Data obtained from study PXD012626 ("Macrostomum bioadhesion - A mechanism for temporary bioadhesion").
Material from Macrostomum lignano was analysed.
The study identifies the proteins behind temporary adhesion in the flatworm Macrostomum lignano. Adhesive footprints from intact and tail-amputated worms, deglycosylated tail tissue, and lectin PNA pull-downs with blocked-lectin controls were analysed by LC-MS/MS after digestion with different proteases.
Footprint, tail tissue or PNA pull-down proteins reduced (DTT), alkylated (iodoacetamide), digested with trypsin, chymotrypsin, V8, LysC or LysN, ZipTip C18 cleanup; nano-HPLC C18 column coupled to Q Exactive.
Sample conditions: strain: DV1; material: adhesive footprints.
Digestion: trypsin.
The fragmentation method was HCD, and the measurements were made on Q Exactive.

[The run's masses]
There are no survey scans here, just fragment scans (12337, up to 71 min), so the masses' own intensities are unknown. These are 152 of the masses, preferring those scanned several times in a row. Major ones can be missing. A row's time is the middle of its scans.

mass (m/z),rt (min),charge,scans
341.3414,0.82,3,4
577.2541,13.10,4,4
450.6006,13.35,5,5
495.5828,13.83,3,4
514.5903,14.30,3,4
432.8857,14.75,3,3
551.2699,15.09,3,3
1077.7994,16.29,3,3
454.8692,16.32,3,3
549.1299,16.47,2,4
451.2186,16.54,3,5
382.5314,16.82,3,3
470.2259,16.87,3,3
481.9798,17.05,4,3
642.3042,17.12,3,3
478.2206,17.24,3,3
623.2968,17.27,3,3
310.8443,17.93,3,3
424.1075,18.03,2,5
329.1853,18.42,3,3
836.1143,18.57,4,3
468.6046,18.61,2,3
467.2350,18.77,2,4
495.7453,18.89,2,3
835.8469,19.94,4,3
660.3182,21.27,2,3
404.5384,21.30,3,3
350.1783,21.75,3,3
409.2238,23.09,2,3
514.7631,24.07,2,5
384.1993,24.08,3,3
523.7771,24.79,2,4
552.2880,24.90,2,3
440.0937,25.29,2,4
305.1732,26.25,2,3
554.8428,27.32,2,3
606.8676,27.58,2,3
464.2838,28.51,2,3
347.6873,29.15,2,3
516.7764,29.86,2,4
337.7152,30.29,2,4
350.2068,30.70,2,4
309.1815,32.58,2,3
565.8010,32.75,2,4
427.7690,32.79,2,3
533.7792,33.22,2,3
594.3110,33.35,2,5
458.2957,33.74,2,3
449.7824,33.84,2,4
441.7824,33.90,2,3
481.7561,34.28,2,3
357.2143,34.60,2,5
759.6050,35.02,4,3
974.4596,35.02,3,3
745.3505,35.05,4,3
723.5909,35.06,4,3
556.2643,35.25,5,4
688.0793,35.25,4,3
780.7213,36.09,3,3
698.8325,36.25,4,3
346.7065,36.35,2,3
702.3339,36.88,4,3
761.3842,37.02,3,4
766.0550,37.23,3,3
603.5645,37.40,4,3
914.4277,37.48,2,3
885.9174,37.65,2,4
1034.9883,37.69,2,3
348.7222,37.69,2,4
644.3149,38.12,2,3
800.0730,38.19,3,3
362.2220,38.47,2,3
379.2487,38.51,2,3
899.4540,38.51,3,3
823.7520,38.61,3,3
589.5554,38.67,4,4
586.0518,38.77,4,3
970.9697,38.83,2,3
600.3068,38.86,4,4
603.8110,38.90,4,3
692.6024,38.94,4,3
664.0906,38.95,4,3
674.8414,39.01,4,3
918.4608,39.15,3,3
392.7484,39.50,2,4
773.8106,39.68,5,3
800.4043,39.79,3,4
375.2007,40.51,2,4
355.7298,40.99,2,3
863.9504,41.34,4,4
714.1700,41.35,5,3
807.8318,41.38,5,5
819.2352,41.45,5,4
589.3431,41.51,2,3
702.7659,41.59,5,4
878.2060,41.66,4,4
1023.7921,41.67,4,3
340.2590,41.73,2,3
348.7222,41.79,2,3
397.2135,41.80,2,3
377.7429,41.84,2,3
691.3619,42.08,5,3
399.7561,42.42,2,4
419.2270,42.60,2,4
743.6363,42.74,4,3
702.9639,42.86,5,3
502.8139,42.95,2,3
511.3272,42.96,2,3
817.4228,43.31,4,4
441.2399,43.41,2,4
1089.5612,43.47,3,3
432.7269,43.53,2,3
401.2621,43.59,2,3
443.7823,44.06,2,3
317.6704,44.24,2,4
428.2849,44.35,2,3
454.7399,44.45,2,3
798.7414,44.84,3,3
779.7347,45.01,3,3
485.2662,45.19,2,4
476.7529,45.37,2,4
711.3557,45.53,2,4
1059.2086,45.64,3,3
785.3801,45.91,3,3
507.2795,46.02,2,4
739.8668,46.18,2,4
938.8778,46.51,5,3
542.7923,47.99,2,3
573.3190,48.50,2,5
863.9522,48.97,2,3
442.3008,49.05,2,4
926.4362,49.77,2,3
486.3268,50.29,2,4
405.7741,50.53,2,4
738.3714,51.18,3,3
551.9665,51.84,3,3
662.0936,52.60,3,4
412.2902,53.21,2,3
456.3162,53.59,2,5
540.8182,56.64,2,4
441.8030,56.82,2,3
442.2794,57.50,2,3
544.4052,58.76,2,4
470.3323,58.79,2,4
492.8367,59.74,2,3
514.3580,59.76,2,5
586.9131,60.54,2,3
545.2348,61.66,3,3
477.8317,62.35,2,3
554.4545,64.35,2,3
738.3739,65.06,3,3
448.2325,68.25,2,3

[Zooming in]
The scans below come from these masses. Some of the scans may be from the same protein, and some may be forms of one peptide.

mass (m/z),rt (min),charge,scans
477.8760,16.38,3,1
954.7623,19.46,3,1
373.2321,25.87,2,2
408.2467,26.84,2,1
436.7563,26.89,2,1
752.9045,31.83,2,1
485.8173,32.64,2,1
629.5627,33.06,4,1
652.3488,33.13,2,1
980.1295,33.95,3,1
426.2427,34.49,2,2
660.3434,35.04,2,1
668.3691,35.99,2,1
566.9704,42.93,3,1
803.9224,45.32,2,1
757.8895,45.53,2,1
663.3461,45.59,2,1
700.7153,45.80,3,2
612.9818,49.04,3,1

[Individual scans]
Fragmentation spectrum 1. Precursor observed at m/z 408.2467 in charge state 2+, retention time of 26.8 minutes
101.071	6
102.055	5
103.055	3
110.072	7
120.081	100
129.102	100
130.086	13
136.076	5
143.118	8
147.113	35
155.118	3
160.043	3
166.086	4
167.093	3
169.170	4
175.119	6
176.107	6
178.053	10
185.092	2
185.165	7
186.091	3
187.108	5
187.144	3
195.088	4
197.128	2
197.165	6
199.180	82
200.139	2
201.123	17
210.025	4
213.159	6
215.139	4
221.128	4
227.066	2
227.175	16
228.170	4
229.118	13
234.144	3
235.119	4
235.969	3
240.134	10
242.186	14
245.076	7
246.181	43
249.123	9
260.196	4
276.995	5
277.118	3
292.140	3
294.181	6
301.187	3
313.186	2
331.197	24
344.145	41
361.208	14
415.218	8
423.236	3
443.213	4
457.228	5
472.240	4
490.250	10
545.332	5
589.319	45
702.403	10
Matches:
#1 LIVEDVK | 95%
#2 LLVEDVK | 5%
The sequence fits with Ile and with Leu.
Source protein: Vitellogenin domain-containing protein (BOX15_Mlig027085g4, A0A267G3Y0)
Peak identities, assuming the first: {"102.055": "Imm-E", "129.102": "y1-H2O", "130.086": "y1-NH3", "147.113": "y1", "199.180": "a2", "227.175": "b2", "228.170": "y2-H2O", "246.181": "y2", "344.145": "internal VED", "361.208": "y3", "443.213": "internal VEDV", "457.228": "internal IVED", "472.240": "y4-H2O", "490.250": "y4", "589.319": "y5", "702.403": "y6"}

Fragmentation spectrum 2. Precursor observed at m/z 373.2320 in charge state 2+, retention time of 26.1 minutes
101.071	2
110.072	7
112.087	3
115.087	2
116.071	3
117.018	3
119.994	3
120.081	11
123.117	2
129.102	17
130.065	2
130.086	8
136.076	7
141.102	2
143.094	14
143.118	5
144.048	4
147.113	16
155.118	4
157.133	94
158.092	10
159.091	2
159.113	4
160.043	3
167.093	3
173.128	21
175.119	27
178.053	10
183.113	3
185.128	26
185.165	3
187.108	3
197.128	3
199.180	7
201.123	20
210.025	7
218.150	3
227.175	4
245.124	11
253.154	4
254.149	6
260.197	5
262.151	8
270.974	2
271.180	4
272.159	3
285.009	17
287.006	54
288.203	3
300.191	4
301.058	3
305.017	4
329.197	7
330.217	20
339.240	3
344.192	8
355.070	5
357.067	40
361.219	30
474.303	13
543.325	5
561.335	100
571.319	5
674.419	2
Matches:
#1 ALSIVSR | 95%
Source protein: UPAR/Ly6 domain-containing protein (BOX15_Mlig008601g1, A0A267DRH2)
Peak identities: {"112.087": "Imm-R-NH3", "157.133": "a2", "158.092": "y1-NH3", "159.113": "internal VS-CO", "173.128": "internal LS-CO", "175.119": "y1", "183.113": "internal LS-H2O", "185.128": "b2", "187.108": "internal VS", "201.123": "internal LS", "245.124": "y2-NH3", "254.149": "b3-H2O", "262.151": "y2", "272.159": "b3", "300.191": "internal SIV", "329.197": "y6-NH3(2+)", "344.192": "y3-NH3", "361.219": "y3", "474.303": "y4", "543.325": "y5-H2O", "561.335": "y5", "674.419": "y6"}

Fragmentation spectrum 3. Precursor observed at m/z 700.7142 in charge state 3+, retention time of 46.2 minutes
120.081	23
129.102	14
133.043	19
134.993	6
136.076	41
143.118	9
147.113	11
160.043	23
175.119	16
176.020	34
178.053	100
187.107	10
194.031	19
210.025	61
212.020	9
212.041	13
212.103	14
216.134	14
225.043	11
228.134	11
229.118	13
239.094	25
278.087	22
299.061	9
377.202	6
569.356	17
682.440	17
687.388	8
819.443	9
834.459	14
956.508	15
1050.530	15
Matches: unknown

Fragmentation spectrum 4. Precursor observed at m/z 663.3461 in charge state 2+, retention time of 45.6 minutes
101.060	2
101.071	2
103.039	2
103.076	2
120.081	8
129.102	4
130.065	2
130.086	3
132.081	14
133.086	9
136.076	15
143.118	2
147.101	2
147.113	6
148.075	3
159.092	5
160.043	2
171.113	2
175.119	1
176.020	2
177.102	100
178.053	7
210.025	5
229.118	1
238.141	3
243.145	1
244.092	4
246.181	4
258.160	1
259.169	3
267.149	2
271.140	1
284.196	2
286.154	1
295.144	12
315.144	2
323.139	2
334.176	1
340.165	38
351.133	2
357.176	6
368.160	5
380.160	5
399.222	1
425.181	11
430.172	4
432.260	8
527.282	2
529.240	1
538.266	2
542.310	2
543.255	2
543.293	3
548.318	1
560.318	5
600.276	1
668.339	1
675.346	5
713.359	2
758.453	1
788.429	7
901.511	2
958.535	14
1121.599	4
Matches:
#1 (cam)-FYGIIDQWVK | 85%
Source protein: Glutathione transferase (BOX15_Mlig024113g1, A0A267ELD5)
Peak identities: {"101.071": "Imm-Q", "120.081": "Imm-F", "129.102": "y1-H2O", "130.086": "y1-NH3", "136.076": "Imm-Y", "143.118": "internal GI-CO", "147.113": "y1", "159.092": "Imm-W", "171.113": "internal GI", "177.102": "a1", "229.118": "internal ID", "244.092": "internal DQ", "246.181": "y2", "258.160": "internal WV-CO", "284.196": "internal GII", "286.154": "internal WV", "315.144": "internal QW", "334.176": "internal YGI", "340.165": "a2", "357.176": "internal IDQ", "368.160": "b2", "399.222": "internal GIID", "425.181": "b3", "430.172": "internal DQW", "432.260": "y3", "529.240": "internal DQWV", "538.266": "b4", "542.310": "y4-H2O", "543.255": "internal IDQW", "543.293": "y4-NH3", "560.318": "y4", "675.346": "y5", "788.429": "y6", "901.511": "y7", "958.535": "y8", "1121.599": "y9"}

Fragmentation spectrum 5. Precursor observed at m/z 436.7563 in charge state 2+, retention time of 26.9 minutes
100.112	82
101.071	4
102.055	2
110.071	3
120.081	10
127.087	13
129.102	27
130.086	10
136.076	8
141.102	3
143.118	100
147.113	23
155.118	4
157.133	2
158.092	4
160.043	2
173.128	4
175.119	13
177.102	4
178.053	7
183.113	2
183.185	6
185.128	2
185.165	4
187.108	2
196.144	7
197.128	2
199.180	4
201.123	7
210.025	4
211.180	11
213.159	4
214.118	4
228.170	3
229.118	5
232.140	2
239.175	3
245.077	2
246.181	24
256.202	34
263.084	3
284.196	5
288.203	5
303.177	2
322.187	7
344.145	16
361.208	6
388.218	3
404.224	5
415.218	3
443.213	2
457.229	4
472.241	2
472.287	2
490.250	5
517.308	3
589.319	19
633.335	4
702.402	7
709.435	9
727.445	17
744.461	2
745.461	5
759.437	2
Compared with scan 1, this peptide measures about 57.02 Da heavier. The peaks in common include scan 1's y1, y2, y3, y4, y5 and y6. Moved by the same mass: that scan's b2 to 284.196.
Matches:
#1 (cam)-LIVEDVK | 70%
Source protein: Vitellogenin domain-containing protein (BOX15_Mlig027085g4, A0A267G3Y0), if the peptide is right
Peak identities: {"102.055": "Imm-E", "129.102": "y1-H2O", "130.086": "y1-NH3", "143.118": "a1", "147.113": "y1", "228.170": "y2-H2O", "246.181": "y2", "256.202": "a2", "284.196": "b2", "344.145": "internal VED", "361.208": "y3", "443.213": "internal VEDV", "457.229": "internal IVED", "472.241": "y4-H2O", "490.250": "y4", "589.319": "y5", "702.402": "y6"}

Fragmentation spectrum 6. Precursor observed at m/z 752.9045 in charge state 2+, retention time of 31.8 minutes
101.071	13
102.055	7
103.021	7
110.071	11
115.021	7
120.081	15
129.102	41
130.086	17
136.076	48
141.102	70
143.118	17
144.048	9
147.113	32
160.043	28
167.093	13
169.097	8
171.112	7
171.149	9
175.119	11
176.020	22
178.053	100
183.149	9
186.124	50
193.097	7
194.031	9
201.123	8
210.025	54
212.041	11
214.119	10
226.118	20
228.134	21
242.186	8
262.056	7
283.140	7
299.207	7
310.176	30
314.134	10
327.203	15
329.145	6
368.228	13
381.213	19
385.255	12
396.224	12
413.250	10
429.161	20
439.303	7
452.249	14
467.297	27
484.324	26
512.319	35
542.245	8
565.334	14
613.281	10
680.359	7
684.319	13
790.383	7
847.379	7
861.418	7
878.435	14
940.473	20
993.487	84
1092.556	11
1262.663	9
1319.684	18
Matches:
#1 (cam)-KGGLVPTDDLAAYK | 65%
#2 K(cam)GGLVPTDDLAAYK | 10%
These differ only in where the modification sits.
Source protein: Glutathione transferase (BOX15_Mlig024113g1, A0A267ELD5), if the peptide is right
Peak identities, assuming the first: {"129.102": "y1-H2O", "130.086": "y1-NH3", "136.076": "Imm-Y", "147.113": "y1", "186.124": "b1", "226.118": "b2-NH3", "228.134": "internal GGL", "283.140": "b3-NH3", "310.176": "y2", "314.134": "internal PTD", "327.203": "internal GGLV", "381.213": "y3", "385.255": "a4", "396.224": "b4-NH3", "413.250": "b4", "429.161": "internal PTDD", "452.249": "y4", "484.324": "a5", "512.319": "b5", "542.245": "internal PTDDL", "565.334": "y5", "613.281": "internal PTDDLA", "680.359": "y6", "940.473": "b9", "993.487": "y9", "1092.556": "y10", "1262.663": "y12", "1319.684": "y13"}

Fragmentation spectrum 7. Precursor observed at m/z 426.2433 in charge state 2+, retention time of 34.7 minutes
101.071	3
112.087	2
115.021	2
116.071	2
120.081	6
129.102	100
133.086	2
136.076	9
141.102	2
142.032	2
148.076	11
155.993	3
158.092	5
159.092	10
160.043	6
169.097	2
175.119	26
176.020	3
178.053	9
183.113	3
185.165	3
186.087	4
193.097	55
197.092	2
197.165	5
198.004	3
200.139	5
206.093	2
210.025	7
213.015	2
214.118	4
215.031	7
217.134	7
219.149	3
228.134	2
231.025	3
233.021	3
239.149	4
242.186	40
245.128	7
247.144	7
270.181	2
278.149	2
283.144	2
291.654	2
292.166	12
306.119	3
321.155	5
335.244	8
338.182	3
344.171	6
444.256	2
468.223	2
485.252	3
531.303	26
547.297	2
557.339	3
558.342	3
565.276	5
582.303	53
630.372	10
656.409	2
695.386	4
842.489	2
Matches: no confident match

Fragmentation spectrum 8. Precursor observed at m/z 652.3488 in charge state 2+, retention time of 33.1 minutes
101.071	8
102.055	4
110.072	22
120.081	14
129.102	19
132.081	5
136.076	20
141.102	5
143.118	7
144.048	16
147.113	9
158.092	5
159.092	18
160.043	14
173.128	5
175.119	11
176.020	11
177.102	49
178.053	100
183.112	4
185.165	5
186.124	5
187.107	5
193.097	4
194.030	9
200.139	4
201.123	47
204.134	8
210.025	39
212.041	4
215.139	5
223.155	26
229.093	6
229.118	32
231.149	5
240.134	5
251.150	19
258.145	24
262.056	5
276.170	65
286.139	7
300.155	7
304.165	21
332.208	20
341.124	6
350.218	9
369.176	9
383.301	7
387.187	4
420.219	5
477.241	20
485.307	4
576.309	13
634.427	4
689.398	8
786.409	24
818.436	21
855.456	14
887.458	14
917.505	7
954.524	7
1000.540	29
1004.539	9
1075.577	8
Matches:
#1 DIASVELVGGSTR | 99%
Source protein: EF-hand domain-containing protein (BOX15_Mlig019152g1, A0A267GYJ0)
Peak identities: {"102.055": "Imm-E", "158.092": "y1-NH3", "175.119": "y1", "201.123": "a2", "229.118": "b2", "240.134": "internal ASV-H2O", "258.145": "internal ASV", "276.170": "y2", "300.155": "b3", "369.176": "b4-H2O", "387.187": "b4", "420.219": "y4", "477.241": "y5", "576.309": "y6", "689.398": "y7", "818.436": "y8", "917.505": "y9", "1004.539": "y10", "1075.577": "y11"}

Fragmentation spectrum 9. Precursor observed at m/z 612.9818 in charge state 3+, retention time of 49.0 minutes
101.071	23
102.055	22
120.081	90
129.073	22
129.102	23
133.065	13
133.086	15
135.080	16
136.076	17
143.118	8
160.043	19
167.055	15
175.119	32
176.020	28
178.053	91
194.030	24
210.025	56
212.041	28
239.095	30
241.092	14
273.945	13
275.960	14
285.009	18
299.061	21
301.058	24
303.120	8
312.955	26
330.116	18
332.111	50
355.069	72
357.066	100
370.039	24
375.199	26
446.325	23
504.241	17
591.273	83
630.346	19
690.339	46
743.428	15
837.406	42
Matches:
#1 DKLSSVLEQFVSEAER | 99%
Source protein: EF-hand domain-containing protein (BOX15_Mlig019152g1, A0A267GYJ0)
Peak identities: {"101.071": "Imm-Q", "102.055": "Imm-E", "120.081": "Imm-F", "175.119": "y1", "375.199": "y3", "504.241": "y4", "591.273": "y5", "630.346": "b6", "690.339": "y6", "743.428": "b7", "837.406": "y7"}

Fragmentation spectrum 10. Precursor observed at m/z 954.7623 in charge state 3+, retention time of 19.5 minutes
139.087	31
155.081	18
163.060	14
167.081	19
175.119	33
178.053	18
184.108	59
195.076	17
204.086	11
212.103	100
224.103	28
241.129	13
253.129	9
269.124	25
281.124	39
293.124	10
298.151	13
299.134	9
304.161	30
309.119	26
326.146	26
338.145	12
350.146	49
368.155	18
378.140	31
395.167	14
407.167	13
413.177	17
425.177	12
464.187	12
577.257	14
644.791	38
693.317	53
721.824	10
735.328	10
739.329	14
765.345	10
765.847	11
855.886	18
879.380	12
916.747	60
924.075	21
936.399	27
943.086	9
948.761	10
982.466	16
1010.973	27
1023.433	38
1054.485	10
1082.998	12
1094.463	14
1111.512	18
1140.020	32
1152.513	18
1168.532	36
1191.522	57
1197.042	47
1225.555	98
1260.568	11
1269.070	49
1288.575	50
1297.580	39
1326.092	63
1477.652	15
Matches:
#1 (cam)-GPGGSGGGGGGSGPRPGGGGPPPASGGSSAGSEER | 55%
Source protein: Glycerophosphocholine phosphodiesterase (A0A1I8I7K7), if the peptide is right
Peak identities: {"155.081": "internal PG", "175.119": "y1", "184.108": "a2", "212.103": "b2", "241.129": "a3", "269.124": "b3", "298.151": "a4", "299.134": "internal PGGS", "304.161": "y2", "326.146": "b4", "395.167": "b5-H2O", "413.177": "b5", "577.257": "y5", "644.791": "y14(2+)", "693.317": "y15(2+)", "721.824": "y16(2+)", "735.328": "y7", "739.329": "b20(2+)", "855.886": "y20(2+)", "879.380": "y9", "916.747": "y34(3+)", "936.399": "y10", "948.761": "precursor-H2O(3+)", "982.466": "y22(2+)", "1010.973": "y23(2+)", "1023.433": "y11", "1054.485": "y24(2+)", "1082.998": "y25(2+)", "1094.463": "y12", "1111.512": "y26(2+)", "1140.020": "y27(2+)", "1152.513": "b15", "1168.532": "y28(2+)", "1191.522": "y13", "1197.042": "y29(2+)", "1225.555": "y30(2+)", "1260.568": "y31-NH3(2+)", "1269.070": "y31(2+)", "1288.575": "y14", "1297.580": "y32(2+)", "1326.092": "y33(2+)", "1477.652": "b20"}

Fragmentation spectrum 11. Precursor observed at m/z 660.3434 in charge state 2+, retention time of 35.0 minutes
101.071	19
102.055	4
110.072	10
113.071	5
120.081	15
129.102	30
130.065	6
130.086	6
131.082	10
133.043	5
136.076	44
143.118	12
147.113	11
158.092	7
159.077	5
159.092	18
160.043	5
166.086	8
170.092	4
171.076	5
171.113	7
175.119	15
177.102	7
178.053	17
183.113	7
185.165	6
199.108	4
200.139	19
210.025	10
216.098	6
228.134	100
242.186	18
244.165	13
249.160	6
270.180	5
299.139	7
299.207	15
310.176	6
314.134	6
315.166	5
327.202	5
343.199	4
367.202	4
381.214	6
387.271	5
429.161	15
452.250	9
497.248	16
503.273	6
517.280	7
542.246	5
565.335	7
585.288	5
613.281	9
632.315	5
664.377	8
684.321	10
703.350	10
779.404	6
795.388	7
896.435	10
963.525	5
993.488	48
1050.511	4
Matches:
#1 GGLVPTDDLAAYK | 99%
Source protein: Glutathione transferase (BOX15_Mlig024113g1, A0A267ELD5)
Peak identities: {"129.102": "y1-H2O", "130.086": "y1-NH3", "136.076": "Imm-Y", "143.118": "internal GL-CO", "147.113": "y1", "171.113": "internal GL", "199.108": "internal PT", "200.139": "a3", "228.134": "b3", "270.180": "internal GLV", "299.207": "a4", "310.176": "y2", "314.134": "internal PTD", "327.202": "b4", "381.214": "y3", "429.161": "internal PTDD", "452.250": "y4", "497.248": "y9(2+)", "542.246": "internal PTDDL", "565.335": "y5", "613.281": "internal PTDDLA", "795.388": "y7", "896.435": "y8", "993.488": "y9"}

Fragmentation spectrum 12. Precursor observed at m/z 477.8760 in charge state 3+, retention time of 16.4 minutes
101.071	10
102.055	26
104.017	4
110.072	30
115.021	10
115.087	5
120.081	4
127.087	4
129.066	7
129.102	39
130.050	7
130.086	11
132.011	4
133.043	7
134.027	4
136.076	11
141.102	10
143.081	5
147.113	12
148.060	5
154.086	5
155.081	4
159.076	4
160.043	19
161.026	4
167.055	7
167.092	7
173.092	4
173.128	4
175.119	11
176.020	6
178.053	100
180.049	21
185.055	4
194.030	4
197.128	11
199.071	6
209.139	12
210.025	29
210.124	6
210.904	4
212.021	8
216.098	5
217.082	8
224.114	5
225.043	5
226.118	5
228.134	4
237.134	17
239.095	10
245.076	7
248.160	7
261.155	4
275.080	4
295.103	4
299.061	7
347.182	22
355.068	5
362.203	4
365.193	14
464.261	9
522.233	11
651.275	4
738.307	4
Matches:
#1 HVQVDDSEC(cam)NTK | 99%
Source protein: WSC domain-containing protein (BOX15_Mlig006775g1, A0A267GSF2)
Peak identities: {"101.071": "Imm-Q", "102.055": "Imm-E", "110.072": "Imm-H", "129.102": "y1-H2O", "130.086": "y1-NH3", "133.043": "Imm-C(cam)", "147.113": "y1", "173.092": "y3-NH3(2+)", "209.139": "a2", "237.134": "b2", "248.160": "y2", "347.182": "b3-H2O", "362.203": "y3", "365.193": "b3", "464.261": "b4", "522.233": "y4", "651.275": "y5", "738.307": "y6"}

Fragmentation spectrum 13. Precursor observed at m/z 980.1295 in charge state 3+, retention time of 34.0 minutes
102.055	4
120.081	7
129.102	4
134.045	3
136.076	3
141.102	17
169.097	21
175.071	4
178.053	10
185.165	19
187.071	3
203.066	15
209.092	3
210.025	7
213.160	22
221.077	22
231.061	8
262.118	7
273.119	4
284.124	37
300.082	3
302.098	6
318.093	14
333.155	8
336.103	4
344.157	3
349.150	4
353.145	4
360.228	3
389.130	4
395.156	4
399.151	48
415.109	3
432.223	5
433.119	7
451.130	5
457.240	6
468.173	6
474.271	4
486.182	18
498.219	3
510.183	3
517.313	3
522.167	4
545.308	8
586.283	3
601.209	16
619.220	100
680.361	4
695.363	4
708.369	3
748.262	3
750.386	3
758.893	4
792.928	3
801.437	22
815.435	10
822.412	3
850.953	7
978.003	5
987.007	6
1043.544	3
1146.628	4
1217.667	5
Matches: no peptide assigned

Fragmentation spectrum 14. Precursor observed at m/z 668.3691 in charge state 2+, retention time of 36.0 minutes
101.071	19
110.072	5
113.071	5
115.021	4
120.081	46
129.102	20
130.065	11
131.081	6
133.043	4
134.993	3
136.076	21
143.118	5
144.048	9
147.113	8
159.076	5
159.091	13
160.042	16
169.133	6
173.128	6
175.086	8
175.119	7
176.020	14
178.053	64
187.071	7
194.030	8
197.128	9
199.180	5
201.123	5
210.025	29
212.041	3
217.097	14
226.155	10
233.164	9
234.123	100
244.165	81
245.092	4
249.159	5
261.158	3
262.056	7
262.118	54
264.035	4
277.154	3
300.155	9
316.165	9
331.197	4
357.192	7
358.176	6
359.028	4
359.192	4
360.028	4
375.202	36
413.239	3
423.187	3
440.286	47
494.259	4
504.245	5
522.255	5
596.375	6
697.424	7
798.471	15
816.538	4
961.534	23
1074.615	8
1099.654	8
Matches:
#1 NFIYTTGVPVPK | 99%
Source protein: WSC domain-containing protein (BOX15_Mlig006775g1, A0A267GSF2)
Peak identities: {"120.081": "Imm-F", "129.102": "y1-H2O", "131.081": "internal TG-CO", "136.076": "Imm-Y", "147.113": "y1", "159.076": "internal TG", "169.133": "internal VP-CO", "197.128": "internal VP", "226.155": "y2-H2O", "233.164": "internal FI-CO", "234.123": "a2", "244.165": "y2", "245.092": "b2-NH3", "249.159": "internal IY-CO", "261.158": "internal FI", "262.118": "b2", "277.154": "internal IY", "357.192": "b3-H2O", "358.176": "b3-NH3", "359.192": "internal TTGV", "375.202": "b3", "423.187": "internal YTTG", "440.286": "y4", "596.375": "y6", "697.424": "y7", "798.471": "y8", "961.534": "y9", "1074.615": "y10"}

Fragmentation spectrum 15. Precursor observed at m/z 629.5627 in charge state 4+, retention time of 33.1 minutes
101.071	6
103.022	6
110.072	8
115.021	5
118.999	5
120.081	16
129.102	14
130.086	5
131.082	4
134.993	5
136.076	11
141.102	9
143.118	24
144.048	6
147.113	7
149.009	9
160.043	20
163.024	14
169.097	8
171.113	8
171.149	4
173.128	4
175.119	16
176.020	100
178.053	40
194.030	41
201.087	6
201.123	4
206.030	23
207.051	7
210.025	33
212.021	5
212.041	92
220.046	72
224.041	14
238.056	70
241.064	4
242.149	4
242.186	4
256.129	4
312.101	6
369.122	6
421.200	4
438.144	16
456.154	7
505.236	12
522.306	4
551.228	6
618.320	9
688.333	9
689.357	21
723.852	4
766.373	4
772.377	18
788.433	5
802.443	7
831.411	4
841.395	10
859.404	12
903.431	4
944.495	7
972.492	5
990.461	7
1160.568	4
Matches:
#1 WRPSTSGSLPASQGLSHEDTVFR | 90%
Source protein: Uncharacterized protein (BOX15_Mlig016360g1, A0A267FIS2)
Peak identities: {"101.071": "Imm-Q", "110.072": "Imm-H", "120.081": "Imm-F", "175.119": "y1", "421.200": "b8-H2O(2+)", "522.306": "y4", "688.333": "y12(2+)", "723.852": "y13(2+)", "766.373": "y6", "772.377": "b7", "831.411": "a8", "841.395": "b8-H2O", "859.404": "b8", "903.431": "y7", "944.495": "a9", "972.492": "b9", "990.461": "y8", "1160.568": "y10"}

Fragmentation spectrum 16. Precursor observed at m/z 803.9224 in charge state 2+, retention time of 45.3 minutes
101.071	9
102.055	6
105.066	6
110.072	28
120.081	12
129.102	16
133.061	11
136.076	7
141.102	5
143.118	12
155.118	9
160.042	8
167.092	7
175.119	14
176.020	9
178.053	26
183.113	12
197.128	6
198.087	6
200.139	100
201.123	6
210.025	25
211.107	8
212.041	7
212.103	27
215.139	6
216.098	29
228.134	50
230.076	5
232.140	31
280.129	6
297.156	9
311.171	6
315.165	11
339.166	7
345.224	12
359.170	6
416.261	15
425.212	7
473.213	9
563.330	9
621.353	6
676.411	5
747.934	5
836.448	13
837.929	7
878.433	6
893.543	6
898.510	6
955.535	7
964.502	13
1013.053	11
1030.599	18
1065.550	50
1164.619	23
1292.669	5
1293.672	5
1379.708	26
Matches:
#1 NISQVTQC(cam)LFALGR | 99%
Source protein: Uncharacterized protein (BOX15_Mlig031098g2, A0A267FNM3)
Peak identities: {"101.071": "Imm-Q", "120.081": "Imm-F", "175.119": "y1", "183.113": "internal IS-H2O", "198.087": "internal SQ-H2O", "200.139": "a2", "201.123": "internal IS", "211.107": "b2-NH3", "216.098": "internal SQ", "228.134": "b2", "232.140": "y2", "297.156": "b3-H2O", "315.165": "b3", "345.224": "y3", "416.261": "y4", "425.212": "b4-H2O", "563.330": "y5", "676.411": "y6", "836.448": "y7", "964.502": "y8", "1065.550": "y9", "1164.619": "y10", "1292.669": "y11", "1293.672": "y11 13C", "1379.708": "y12"}

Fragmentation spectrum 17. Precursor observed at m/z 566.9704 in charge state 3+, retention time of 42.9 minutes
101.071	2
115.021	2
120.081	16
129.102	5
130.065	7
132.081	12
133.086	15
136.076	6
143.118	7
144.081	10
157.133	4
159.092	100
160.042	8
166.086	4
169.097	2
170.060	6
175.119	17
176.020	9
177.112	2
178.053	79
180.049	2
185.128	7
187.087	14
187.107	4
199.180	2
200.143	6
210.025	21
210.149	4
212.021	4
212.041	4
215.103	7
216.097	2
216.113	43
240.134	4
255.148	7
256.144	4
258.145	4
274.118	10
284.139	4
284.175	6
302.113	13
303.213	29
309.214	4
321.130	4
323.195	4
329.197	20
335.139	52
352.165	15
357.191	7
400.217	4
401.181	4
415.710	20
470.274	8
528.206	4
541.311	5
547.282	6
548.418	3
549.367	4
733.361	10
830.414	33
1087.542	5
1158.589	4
Matches:
#1 (cam)-WILAASGLPWEDKR | 55%
Source protein: Glutathione transferase (BOX15_Mlig024113g1, A0A267ELD5), if the peptide is right
Peak identities: {"157.133": "internal LA-CO", "159.092": "Imm-W", "175.119": "y1", "185.128": "internal LA", "216.097": "internal ASG", "216.113": "a1", "240.134": "internal SGL-H2O", "256.144": "internal PW-CO", "258.145": "internal SGL", "284.139": "internal PW", "303.213": "y2", "329.197": "a2", "357.191": "b2", "415.710": "y6(2+)", "470.274": "b3", "528.206": "internal PWED", "541.311": "b4", "547.282": "y4", "733.361": "y5", "830.414": "y6", "1087.542": "y9", "1158.589": "y10"}

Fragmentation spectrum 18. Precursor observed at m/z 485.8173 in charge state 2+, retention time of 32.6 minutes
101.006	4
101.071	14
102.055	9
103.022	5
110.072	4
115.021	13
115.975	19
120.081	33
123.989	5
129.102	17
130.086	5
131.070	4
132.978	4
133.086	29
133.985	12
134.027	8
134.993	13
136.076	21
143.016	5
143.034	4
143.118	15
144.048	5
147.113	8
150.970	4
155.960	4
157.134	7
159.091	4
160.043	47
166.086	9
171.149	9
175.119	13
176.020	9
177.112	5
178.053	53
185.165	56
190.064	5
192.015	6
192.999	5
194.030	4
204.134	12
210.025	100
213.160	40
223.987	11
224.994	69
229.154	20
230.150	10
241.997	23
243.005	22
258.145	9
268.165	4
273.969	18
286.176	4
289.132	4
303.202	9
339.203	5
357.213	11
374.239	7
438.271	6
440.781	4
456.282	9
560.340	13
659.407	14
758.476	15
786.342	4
Matches:
#1 VLVVSVAVGK | 99%
Source protein: Uncharacterized protein (BOX15_Mlig016360g1, A0A267FIS2)
Peak identities: {"129.102": "y1-H2O", "130.086": "y1-NH3", "147.113": "y1", "185.165": "a2", "204.134": "y2", "213.160": "b2", "258.145": "internal SVA", "286.176": "y3-NH3", "303.202": "y3", "357.213": "y4-NH3", "374.239": "y4", "456.282": "y5-NH3", "560.340": "y6", "659.407": "y7", "758.476": "y8"}

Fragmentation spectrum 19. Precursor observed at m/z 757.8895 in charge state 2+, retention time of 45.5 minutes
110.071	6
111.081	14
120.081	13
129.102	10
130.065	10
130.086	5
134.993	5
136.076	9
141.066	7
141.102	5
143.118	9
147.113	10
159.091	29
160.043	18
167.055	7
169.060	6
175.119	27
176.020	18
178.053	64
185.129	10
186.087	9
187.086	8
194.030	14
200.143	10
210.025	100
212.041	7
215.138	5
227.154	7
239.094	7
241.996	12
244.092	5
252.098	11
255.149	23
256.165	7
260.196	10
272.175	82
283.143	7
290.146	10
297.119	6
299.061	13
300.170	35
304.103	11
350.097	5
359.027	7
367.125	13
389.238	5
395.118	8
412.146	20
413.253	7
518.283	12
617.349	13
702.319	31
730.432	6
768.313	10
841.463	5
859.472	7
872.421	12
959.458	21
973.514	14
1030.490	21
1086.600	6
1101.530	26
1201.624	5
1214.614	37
Matches:
#1 WILAASGLPWEDR picked at isotope +1 | 90%
Source protein: a variant or close relative of Glutathione transferase (BOX15_Mlig024113g1, A0A267ELD5)
Peak identities: {"159.091": "Imm-W", "175.119": "y1", "256.165": "internal LAA", "272.175": "a2", "290.146": "y2", "300.170": "b2", "413.253": "b3", "702.319": "y5", "872.421": "y7", "959.458": "y8", "1030.490": "y9", "1101.530": "y10", "1214.614": "y11"}

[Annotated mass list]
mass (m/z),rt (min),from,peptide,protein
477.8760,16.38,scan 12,HVQVDDSEC(cam)NTK,WSC domain-containing protein (A0A267GSF2)
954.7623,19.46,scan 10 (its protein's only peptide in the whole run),(cam)-GPGGSGGGGGGSGPRPGGGGPPPASGGSSAGSEER (uncertain),"Glycerophosphocholine phosphodiesterase (A0A1I8I7K7), if the peptide is right (rests on one peptide)"
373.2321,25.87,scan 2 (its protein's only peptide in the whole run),ALSIVSR,UPAR/Ly6 domain-containing protein (A0A267DRH2) (rests on one peptide)
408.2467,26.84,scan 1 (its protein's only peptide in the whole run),LIVEDVK,Vitellogenin domain-containing protein (A0A267G3Y0) (rests on one peptide)
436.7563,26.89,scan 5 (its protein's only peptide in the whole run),(cam)-LIVEDVK (uncertain),"Vitellogenin domain-containing protein (A0A267G3Y0), if the peptide is right (rests on one peptide)"
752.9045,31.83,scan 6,(cam)-KGGLVPTDDLAAYK (uncertain),"Glutathione transferase (A0A267ELD5), if the peptide is right"
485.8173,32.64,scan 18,VLVVSVAVGK,Uncharacterized protein (A0A267FIS2)
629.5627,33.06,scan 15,WRPSTSGSLPASQGLSHEDTVFR,Uncharacterized protein (A0A267FIS2)
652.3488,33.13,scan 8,DIASVELVGGSTR,EF-hand domain-containing protein (A0A267GYJ0)
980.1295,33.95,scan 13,unknown,-
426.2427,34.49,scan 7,unknown,-
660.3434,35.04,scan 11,GGLVPTDDLAAYK,Glutathione transferase (A0A267ELD5)
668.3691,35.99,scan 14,NFIYTTGVPVPK,WSC domain-containing protein (A0A267GSF2)
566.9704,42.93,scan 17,(cam)-WILAASGLPWEDKR (uncertain),"Glutathione transferase (A0A267ELD5), if the peptide is right"
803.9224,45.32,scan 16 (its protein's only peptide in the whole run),NISQVTQC(cam)LFALGR,Uncharacterized protein (A0A267FNM3) (rests on one peptide)
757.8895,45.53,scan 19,WILAASGLPWEDR picked at isotope +1,a variant or close relative of Glutathione transferase (A0A267ELD5)
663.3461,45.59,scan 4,(cam)-FYGIIDQWVK,Glutathione transferase (A0A267ELD5)
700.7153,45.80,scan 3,unknown,-
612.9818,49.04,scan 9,DKLSSVLEQFVSEAER,EF-hand domain-containing protein (A0A267GYJ0)

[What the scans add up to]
- Scans 4, 11 and 19: 3 peptides of Glutathione transferase (BOX15_Mlig024113g1, A0A267ELD5) or of its close relatives. Scans 6 and 17 may belong here too.
- Scans 8 and 9: 2 peptides of EF-hand domain-containing protein (BOX15_Mlig019152g1, A0A267GYJ0). These scans cover residues 338-350 and 632-647 of its 856 residues.
- Scans 12 and 14: 2 peptides of WSC domain-containing protein (BOX15_Mlig006775g1, A0A267GSF2). These scans cover residues 191-202 and 312-323 of its 323 residues.
- Scans 15 and 18: 2 peptides of Uncharacterized protein (BOX15_Mlig016360g1, A0A267FIS2). These scans cover residues 77-86 and 128-150 of its 398 residues.